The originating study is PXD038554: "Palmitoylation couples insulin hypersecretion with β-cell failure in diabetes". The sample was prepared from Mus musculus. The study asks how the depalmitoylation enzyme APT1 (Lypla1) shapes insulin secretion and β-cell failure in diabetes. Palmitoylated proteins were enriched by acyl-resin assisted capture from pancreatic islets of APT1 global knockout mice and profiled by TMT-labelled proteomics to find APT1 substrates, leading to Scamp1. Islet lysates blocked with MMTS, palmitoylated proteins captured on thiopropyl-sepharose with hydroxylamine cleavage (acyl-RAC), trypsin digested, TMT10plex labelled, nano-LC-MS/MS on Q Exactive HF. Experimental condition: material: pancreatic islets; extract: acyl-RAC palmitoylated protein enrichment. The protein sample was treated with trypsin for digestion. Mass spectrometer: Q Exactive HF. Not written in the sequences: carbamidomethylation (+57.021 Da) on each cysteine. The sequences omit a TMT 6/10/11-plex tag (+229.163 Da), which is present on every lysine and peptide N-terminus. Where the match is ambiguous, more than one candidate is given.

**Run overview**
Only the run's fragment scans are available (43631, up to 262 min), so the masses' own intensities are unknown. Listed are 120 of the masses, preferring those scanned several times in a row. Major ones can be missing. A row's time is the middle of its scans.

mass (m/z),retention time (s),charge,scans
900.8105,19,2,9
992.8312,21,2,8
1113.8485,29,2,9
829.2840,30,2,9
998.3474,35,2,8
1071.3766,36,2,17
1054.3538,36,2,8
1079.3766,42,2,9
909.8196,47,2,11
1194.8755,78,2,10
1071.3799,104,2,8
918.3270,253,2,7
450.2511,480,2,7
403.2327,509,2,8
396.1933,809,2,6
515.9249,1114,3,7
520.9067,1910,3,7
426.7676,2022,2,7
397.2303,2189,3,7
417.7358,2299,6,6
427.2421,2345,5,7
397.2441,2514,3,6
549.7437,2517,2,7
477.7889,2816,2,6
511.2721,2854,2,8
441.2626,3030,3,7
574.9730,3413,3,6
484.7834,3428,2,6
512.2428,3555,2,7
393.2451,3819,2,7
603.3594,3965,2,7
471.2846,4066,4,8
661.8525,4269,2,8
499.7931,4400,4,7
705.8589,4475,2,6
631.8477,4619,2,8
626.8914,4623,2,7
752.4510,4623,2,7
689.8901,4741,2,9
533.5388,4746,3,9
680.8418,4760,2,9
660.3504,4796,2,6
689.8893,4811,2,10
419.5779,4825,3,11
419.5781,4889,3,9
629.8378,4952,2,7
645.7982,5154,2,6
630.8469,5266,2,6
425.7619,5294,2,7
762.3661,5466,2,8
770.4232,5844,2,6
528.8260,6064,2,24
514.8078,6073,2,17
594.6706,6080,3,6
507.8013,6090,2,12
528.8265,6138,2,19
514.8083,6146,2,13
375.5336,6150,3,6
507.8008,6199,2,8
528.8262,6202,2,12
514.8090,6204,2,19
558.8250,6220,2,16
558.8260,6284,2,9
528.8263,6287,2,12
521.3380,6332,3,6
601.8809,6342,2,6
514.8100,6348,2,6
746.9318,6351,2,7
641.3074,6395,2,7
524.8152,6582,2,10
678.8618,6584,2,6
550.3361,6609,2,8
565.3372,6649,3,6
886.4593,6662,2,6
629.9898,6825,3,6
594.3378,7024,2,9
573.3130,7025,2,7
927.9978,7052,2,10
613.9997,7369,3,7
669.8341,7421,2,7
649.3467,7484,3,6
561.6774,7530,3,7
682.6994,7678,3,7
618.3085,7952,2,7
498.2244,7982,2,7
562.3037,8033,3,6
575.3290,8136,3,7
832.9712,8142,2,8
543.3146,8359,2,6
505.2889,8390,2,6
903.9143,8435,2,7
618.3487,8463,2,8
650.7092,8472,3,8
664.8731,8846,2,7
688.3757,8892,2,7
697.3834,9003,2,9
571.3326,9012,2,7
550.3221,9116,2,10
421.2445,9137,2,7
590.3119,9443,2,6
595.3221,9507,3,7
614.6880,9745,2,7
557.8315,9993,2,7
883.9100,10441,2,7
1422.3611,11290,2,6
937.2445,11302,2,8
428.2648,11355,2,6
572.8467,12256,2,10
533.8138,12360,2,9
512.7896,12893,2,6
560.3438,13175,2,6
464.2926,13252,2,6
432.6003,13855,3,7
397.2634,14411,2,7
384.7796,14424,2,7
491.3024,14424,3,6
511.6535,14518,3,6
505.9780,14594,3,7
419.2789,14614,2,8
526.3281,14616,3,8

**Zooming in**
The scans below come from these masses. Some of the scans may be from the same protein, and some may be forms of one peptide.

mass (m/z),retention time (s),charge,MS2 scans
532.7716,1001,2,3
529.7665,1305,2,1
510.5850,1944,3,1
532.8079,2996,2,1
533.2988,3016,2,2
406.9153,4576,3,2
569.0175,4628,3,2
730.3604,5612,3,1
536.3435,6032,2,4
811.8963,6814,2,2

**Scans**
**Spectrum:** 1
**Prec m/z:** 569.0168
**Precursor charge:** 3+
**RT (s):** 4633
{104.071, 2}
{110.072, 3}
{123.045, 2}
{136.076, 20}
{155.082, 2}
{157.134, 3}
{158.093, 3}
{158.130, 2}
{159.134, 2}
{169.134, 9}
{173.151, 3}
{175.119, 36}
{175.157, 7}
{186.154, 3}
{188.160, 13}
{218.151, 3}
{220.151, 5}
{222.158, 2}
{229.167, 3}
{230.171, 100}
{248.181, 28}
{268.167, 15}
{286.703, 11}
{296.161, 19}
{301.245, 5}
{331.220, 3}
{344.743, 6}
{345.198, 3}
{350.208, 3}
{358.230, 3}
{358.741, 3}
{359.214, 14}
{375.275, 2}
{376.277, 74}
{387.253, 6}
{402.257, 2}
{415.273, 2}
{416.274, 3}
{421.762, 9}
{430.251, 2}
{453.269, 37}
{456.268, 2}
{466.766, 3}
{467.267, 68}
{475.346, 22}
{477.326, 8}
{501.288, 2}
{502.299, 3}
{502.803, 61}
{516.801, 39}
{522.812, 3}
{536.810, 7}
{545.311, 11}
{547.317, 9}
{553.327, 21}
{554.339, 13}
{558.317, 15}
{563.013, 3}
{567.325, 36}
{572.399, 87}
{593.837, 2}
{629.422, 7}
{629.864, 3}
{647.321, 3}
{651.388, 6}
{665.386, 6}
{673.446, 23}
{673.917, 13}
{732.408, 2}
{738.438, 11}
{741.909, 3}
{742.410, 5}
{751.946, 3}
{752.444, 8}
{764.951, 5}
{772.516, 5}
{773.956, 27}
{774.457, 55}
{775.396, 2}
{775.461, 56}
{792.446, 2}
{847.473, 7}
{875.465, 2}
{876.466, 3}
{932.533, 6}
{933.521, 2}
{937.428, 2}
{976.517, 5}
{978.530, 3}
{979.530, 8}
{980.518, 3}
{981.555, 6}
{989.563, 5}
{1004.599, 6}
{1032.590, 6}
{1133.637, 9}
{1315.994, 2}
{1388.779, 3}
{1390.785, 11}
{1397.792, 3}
Peak identities: 230.17 = cleaved tag, 572.40 = y3, 376.28 = y1, 467.27 = b4++, 516.80 = b5++, 567.33 = b6++, 673.45 = y4, 475.35 = y2, 558.32 = b6-H2O++, 359.21 = b1, 673.92 = y8++, 286.70 = y3++, 1133.64 = b6, 1032.59 = b5, 1004.60 = a5, 387.25 = b3++, 665.39 = b8++, 989.56 = y7, 772.52 = y5, 331.22 = a1, 563.01 = precursor-H2O+++, 358.74 = b2++, 933.52 = b4
Leading candidate: EKGCVTPVK [99%]
Source protein: Procathepsin L (Ctsl, P06797)

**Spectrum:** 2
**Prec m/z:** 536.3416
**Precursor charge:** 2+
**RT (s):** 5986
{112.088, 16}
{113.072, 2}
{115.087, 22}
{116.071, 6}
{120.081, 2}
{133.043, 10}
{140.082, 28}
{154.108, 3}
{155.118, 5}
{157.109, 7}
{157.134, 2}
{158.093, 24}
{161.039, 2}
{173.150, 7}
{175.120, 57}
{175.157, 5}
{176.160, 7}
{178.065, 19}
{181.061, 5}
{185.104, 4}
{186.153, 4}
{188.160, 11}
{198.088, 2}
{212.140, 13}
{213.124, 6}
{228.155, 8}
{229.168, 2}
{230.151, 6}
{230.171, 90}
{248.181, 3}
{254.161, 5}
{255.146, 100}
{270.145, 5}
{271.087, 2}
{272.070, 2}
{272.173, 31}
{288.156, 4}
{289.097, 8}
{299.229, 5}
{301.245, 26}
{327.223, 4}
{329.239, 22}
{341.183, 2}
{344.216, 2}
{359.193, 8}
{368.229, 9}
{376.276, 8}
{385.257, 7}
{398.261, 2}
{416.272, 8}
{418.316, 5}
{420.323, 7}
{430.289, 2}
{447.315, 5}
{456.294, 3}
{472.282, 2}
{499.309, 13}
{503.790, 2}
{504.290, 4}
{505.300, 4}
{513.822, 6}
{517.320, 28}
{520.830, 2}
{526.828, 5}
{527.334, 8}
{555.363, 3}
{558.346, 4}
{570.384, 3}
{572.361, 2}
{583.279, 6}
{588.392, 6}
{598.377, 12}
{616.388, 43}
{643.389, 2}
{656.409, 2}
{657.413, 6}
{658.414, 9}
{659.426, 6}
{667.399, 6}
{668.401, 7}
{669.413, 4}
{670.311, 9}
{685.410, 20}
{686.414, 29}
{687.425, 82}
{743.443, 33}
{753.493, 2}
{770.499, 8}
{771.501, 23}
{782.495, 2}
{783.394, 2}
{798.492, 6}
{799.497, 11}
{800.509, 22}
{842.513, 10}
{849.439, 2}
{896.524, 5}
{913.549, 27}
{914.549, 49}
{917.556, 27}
Peak identities: 255.15 = y2-NH3, 230.17 = cleaved tag, 687.43 = b5, 175.12 = y1, 616.39 = b4, 743.44 = y7, 272.17 = y2, 517.32 = b3, 301.25 = a1, 158.09 = y1-NH3, 800.51 = b6, 329.24 = b1, 112.09 = imm(R-NH3), 499.31 = b3-H2O, 598.38 = b4-H2O, 368.23 = y3-NH3, 359.19 = internal-STVA, 527.33 = precursor-H2O++, 416.27 = b2, 157.11 = y1-H2O, 385.26 = y3, 659.43 = a5, 588.39 = a4, 254.16 = y2-H2O, 270.15 = internal-STV-H2O, 669.41 = b5-H2O, 288.16 = internal-STV, 456.29 = y4, 555.36 = y5, 656.41 = y6, 782.50 = b6-H2O, 398.26 = b2-H2O
Leading candidate: VSTVALPR [99%]
Source protein: trypsin (Prss3b, Q9CPN9)

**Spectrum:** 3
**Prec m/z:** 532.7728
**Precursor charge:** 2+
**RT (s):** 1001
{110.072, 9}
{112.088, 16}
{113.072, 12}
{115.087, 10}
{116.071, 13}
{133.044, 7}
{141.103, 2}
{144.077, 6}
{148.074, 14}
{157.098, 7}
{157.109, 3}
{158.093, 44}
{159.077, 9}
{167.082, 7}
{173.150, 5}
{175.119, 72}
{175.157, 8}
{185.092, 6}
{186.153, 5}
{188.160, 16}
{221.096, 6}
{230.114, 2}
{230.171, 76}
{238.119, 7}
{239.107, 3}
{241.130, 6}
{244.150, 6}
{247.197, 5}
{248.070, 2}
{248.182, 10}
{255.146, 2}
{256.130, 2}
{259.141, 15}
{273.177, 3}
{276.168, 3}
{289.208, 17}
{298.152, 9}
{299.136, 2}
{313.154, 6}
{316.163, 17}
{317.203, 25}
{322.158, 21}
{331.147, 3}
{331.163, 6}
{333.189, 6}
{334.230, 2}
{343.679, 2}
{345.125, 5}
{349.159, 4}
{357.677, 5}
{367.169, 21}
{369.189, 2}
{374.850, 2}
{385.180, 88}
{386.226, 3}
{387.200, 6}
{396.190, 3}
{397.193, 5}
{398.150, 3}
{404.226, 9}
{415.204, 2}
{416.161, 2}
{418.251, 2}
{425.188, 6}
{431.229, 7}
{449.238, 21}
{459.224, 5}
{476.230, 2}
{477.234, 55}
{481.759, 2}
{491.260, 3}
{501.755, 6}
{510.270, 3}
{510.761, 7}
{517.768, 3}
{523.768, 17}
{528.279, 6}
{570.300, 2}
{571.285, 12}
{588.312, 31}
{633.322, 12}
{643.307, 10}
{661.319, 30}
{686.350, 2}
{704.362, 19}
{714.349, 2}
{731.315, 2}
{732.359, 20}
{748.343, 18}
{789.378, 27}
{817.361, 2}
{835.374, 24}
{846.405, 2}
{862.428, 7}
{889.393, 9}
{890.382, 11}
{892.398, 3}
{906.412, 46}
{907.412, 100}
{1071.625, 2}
Peak identities: 230.17 = cleaved tag, 175.12 = y1, 477.23 = b2, 158.09 = y1-NH3, 588.31 = y6, 661.32 = b4, 789.38 = b6, 317.20 = b1, 449.24 = a2, 732.36 = b5, 704.36 = a5, 748.34 = y7, 289.21 = a1, 523.77 = precursor-H2O++, 316.16 = y3-NH3, 112.09 = imm(R-NH3), 259.14 = y2-NH3, 633.32 = a4, 571.29 = y6-NH3, 643.31 = b4-H2O, 404.23 = y4, 133.04 = imm(C(cam)), 238.12 = internal-PSA-H2O, 387.20 = y4-NH3, 313.15 = internal-PSAG, 333.19 = y3, 459.22 = b2-H2O, 345.13 = internal-CPS, 276.17 = y2, 491.26 = y5, 157.11 = y1-H2O, 256.13 = internal-PSA, 416.16 = internal-CPSA, 714.35 = b5-H2O, 570.30 = y6-H2O, 731.32 = y7-NH3, 230.11 = internal-AGT
Leading candidate: SCPSAGTR [99%]
Source protein: trypsin (Prss3b, Q9CPN9)

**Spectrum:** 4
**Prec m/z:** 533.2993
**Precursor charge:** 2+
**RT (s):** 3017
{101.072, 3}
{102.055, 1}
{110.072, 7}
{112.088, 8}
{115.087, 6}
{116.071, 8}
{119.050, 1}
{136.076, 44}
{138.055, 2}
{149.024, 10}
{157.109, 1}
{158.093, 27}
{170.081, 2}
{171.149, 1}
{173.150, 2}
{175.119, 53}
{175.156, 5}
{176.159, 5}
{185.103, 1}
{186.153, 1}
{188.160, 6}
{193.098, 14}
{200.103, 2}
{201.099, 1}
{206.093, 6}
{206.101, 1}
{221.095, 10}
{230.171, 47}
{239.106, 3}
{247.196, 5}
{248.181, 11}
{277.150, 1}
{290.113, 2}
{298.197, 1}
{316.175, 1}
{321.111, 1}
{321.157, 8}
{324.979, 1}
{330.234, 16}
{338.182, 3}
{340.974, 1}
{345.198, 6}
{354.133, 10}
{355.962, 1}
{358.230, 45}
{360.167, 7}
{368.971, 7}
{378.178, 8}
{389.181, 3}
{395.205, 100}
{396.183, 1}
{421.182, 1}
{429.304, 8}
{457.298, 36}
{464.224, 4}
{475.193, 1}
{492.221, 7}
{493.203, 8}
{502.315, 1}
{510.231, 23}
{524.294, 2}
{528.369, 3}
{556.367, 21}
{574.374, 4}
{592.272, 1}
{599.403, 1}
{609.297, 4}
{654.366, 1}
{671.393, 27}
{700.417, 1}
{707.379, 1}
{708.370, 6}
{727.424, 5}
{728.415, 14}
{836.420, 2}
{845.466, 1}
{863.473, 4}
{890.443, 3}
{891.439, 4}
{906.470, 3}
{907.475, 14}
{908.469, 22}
Peak identities: 395.21 = y3, 175.12 = y1, 230.17 = cleaved tag, 358.23 = b1, 136.08 = imm(Y), 457.30 = b2, 158.09 = y1-NH3, 671.39 = b4, 510.23 = y4, 556.37 = b3, 330.23 = a1, 728.42 = b5, 112.09 = imm(R-NH3), 321.16 = y2-NH3, 378.18 = y3-NH3, 493.20 = y4-NH3, 429.30 = a2, 492.22 = y4-H2O, 708.37 = y6, 609.30 = y5, 338.18 = y2, 528.37 = a3, 101.07 = imm(Q), 524.29 = precursor-H2O++, 157.11 = y1-H2O, 592.27 = y5-NH3, 700.42 = a5, 654.37 = b4-NH3
Leading candidate: QVVN(deam)GYR [99%]
Source protein: Procathepsin L (Ctsl, P06797)

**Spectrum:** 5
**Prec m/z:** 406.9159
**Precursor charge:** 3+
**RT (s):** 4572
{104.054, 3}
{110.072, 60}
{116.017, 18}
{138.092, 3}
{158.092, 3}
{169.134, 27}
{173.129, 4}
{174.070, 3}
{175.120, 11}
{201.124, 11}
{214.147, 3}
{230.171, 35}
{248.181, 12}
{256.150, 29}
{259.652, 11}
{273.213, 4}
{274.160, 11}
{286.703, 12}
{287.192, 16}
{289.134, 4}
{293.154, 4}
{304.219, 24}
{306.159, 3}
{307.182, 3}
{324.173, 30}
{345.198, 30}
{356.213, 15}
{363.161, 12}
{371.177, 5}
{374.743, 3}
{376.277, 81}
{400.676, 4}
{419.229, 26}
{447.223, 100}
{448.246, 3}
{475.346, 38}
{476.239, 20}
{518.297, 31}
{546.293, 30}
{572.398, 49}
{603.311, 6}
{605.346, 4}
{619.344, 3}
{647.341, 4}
Relative to scan 1, the neutral mass is about 486.30 Da lighter. Shared peaks include scan 1's y1, y2, y3 and y3++. Moved by the same mass: scan 1's b4 to 447.22 (b2 here), b5 to 546.29 (b3 here), b6 to 647.34 (b4 here).
Peak identities: 447.22 = b2, 376.28 = y1, 572.40 = y3, 475.35 = y2, 230.17 = cleaved tag, 518.30 = a3, 546.29 = b3, 419.23 = a2, 287.19 = b1, 286.70 = y3++, 201.12 = internal-VT, 173.13 = internal-VT-CO, 647.34 = b4, 619.34 = a4
Leading candidate: GCVTPVK [99%]
Source protein: Procathepsin L (Ctsl, P06797) (or a close relative)

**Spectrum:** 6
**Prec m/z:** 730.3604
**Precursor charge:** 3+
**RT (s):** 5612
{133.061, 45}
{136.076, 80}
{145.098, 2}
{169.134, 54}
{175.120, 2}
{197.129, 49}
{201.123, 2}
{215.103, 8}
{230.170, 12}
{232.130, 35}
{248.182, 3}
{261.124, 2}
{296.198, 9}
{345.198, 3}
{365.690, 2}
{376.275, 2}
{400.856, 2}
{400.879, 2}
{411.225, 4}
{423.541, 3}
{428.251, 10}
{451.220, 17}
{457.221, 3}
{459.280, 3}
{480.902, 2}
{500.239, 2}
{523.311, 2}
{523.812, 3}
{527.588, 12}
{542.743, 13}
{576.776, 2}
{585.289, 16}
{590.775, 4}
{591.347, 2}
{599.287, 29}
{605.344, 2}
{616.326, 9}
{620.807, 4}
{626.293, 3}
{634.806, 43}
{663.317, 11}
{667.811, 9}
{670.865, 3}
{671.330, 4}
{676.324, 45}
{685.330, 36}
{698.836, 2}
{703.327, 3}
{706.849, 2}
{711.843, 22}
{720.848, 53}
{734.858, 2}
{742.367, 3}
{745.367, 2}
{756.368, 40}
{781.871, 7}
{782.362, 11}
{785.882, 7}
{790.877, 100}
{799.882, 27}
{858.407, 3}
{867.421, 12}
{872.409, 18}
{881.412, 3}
Peak identities: 790.88 = b13-H2O++, 136.08 = imm(Y), 169.13 = internal-PV-CO, 720.85 = b11++, 197.13 = internal-PV, 133.06 = y1, 676.32 = b10-H2O++, 634.81 = b9++, 756.37 = b12++, 685.33 = b10++, 232.13 = y2, 599.29 = b8++, 799.88 = b13++, 711.84 = b11-H2O++, 872.41 = b14-H2O++, 542.74 = b7++, 867.42 = b5, 230.17 = cleaved tag, 428.25 = y4, 616.33 = b3, 296.20 = internal-PVV, 215.10 = y2-NH3, 590.78 = b8-NH3++, 411.23 = y4-NH3, 881.41 = b14++, 626.29 = b9-NH3++, 345.20 = b1, 261.12 = internal-YP, 365.69 = b4++
Leading candidate: DRDNHCGLATAASYPVVN [99%]
Source protein: Procathepsin L (Ctsl, P06797)

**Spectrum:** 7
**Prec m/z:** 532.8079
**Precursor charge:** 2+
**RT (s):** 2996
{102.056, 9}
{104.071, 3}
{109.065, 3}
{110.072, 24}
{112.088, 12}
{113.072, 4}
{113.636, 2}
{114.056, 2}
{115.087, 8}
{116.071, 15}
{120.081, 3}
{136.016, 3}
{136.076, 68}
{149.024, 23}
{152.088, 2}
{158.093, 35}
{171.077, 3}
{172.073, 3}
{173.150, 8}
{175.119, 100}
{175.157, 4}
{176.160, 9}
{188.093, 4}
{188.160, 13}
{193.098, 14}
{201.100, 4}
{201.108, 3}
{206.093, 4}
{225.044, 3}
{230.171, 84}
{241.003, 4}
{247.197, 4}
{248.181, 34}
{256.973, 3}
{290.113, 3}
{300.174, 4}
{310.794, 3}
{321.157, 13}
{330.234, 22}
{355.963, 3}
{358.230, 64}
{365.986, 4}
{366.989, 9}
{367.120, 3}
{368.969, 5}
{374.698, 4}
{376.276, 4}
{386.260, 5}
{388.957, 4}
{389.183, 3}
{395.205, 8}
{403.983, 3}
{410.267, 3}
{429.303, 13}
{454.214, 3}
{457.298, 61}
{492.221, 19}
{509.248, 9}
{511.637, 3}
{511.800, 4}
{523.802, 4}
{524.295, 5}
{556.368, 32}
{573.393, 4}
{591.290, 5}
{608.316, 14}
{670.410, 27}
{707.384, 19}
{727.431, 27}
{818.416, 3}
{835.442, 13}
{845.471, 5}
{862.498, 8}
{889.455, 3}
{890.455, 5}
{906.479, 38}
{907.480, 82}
Compared with scan 4, this peptide measures about 0.98 Da lighter. Recurring here: scan 4's b1, b2, b3, y1 and y3. Moved by the same mass: that scan's b4 to 670.41, b5 to 727.43, y4 to 509.25, y5 to 608.32, y6 to 707.38.
Peak identities: 175.12 = y1, 230.17 = cleaved tag, 136.08 = imm(Y), 358.23 = b1, 457.30 = b2, 158.09 = y1-NH3, 556.37 = b3, 727.43 = b5, 670.41 = b4, 330.23 = a1, 707.38 = y6, 492.22 = y4-NH3, 608.32 = y5, 321.16 = y2-NH3, 429.30 = a2, 112.09 = imm(R-NH3), 509.25 = y4, 395.21 = y3, 591.29 = y5-NH3, 524.30 = precursor-NH3++, 523.80 = precursor-H2O++, 172.07 = internal-NG
Leading candidate: QVVNGYR [99%]
Source protein: Procathepsin L (Ctsl, P06797)

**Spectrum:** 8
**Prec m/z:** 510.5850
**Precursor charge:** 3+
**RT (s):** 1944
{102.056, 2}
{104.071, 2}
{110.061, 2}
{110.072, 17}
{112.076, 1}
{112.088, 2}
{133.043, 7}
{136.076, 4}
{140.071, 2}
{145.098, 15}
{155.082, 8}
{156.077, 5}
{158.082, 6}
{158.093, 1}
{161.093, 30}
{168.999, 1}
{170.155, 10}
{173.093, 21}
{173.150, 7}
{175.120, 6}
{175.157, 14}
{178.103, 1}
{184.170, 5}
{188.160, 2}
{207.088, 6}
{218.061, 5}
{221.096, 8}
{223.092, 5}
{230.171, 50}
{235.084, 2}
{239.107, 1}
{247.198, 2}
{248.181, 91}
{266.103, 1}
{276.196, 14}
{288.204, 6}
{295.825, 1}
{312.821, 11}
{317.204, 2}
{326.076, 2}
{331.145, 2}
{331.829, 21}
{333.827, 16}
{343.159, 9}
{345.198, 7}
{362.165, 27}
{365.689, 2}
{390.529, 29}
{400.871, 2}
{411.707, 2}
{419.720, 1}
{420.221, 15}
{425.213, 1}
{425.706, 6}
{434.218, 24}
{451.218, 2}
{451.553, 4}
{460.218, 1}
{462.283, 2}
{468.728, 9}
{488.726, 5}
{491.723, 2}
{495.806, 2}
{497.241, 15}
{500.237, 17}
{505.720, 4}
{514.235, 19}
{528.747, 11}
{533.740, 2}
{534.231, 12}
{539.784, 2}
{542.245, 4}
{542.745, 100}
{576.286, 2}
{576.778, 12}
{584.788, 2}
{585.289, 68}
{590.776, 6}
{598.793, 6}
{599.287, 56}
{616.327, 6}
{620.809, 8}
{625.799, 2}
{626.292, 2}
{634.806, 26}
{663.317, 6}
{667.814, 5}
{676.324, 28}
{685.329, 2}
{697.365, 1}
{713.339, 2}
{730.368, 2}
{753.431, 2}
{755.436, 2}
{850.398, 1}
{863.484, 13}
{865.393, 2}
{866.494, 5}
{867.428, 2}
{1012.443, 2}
Compared with scan 6, this peptide measures about 659.33 Da lighter. Recurring here: that scan's b1, b3, b4++, b5, b7++, b8++, b9++ and b10++.
Peak identities: 542.75 = b7++, 599.29 = b8++, 230.17 = cleaved tag, 161.09 = y2, 676.32 = b10-H2O++, 634.81 = b9++, 434.22 = b5++, 514.24 = b6++, 110.07 = imm(H), 534.23 = b7-NH3++, 133.04 = imm(C(cam)), 345.20 = b1, 425.71 = b5-NH3++, 616.33 = b3, 663.32 = y7, 590.78 = b8-NH3++, 505.72 = b6-NH3++, 685.33 = b10++, 365.69 = b4++, 112.09 = imm(R-NH3), 331.15 = internal-CGL, 713.34 = b4-NH3, 626.29 = b9-NH3++, 533.74 = b7-H2O++, 867.43 = b5, 625.80 = b9-H2O++, 317.20 = a1, 730.37 = b4, 425.21 = b5-H2O++, 850.40 = b5-NH3
Leading candidate: DRDNHCGLATAA [99%]
Source protein: Procathepsin L (Ctsl, P06797)

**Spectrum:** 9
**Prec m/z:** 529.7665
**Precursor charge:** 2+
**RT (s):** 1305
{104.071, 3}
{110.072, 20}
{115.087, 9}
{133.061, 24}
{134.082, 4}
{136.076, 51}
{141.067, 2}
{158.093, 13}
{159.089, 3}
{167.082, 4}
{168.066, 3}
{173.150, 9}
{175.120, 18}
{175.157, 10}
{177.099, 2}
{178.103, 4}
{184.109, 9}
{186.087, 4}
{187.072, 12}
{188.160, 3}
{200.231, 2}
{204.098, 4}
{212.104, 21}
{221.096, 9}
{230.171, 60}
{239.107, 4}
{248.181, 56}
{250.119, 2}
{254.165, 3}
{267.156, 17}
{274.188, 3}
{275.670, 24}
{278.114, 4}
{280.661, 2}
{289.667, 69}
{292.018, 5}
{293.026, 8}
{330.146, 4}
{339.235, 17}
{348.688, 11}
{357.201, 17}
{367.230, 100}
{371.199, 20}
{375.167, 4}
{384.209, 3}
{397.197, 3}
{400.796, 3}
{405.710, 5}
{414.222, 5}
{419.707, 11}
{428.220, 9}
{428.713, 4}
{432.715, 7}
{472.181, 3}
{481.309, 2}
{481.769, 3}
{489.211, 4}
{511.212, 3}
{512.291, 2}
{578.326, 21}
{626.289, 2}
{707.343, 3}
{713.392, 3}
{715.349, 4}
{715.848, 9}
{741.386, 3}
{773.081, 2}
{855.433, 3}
Peak identities: 367.23 = b1, 230.17 = cleaved tag, 136.08 = imm(Y), 133.06 = y1, 578.33 = b3, 371.20 = b4++, 110.07 = imm(H), 339.24 = a1, 187.07 = y2-NH3, 419.71 = b5-NH3++, 428.22 = b5++, 186.09 = y2-H2O, 375.17 = internal-PNY, 204.10 = y2, 489.21 = internal-PNYN, 741.39 = b4, 713.39 = a4, 855.43 = b5
Leading candidate: HPNYNAN [90%]
Source protein: trypsin (Prss3b, Q9CPN9)

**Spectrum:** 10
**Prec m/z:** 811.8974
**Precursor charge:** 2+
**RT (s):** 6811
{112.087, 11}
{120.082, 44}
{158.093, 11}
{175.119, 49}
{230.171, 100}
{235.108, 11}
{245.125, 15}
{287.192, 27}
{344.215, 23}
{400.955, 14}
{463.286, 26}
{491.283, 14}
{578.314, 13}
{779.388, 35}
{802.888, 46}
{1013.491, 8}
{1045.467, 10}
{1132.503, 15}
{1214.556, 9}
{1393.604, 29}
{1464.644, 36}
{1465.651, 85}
Peak identities: 230.17 = cleaved tag, 175.12 = y1, 802.89 = precursor-H2O++, 120.08 = imm(F), 779.39 = b7, 287.19 = b1, 463.29 = a3, 344.22 = b2, 245.13 = y2-NH3, 1132.50 = y12, 491.28 = b3, 578.31 = b4, 112.09 = imm(R-NH3), 158.09 = y1-NH3, 235.11 = internal-FS, 1045.47 = y11, 1214.56 = b12, 1013.49 = b9
Leading candidate: GGFSSGGFSGGSFSR [99%]

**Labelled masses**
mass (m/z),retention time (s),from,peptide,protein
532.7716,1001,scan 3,SCPSAGTR,Prss3b
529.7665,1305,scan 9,HPNYNAN,Prss3b
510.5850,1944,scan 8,DRDNHCGLATAA,Ctsl
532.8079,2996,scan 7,QVVNGYR,Ctsl
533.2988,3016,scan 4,QVVN(deam)GYR,Ctsl
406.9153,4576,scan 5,GCVTPVK,Ctsl (or a close relative)
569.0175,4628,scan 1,EKGCVTPVK,Ctsl
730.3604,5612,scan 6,DRDNHCGLATAASYPVVN,Ctsl
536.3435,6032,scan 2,VSTVALPR,Prss3b
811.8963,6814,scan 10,GGFSSGGFSGGSFSR,-

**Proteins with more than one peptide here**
- Scans 1, 4, 5, 6, 7 and 8: 5 peptides of Procathepsin L (Ctsl, P06797). These scans cover residues 90-96, 122-130 and 317-334 of its 334 residues. 1 of the peptides could also come from a close relative.
- Scans 2, 3 and 9: 3 peptides of trypsin (Prss3b, Q9CPN9). These scans cover residues 97-103 and 124-139 of its 247 residues.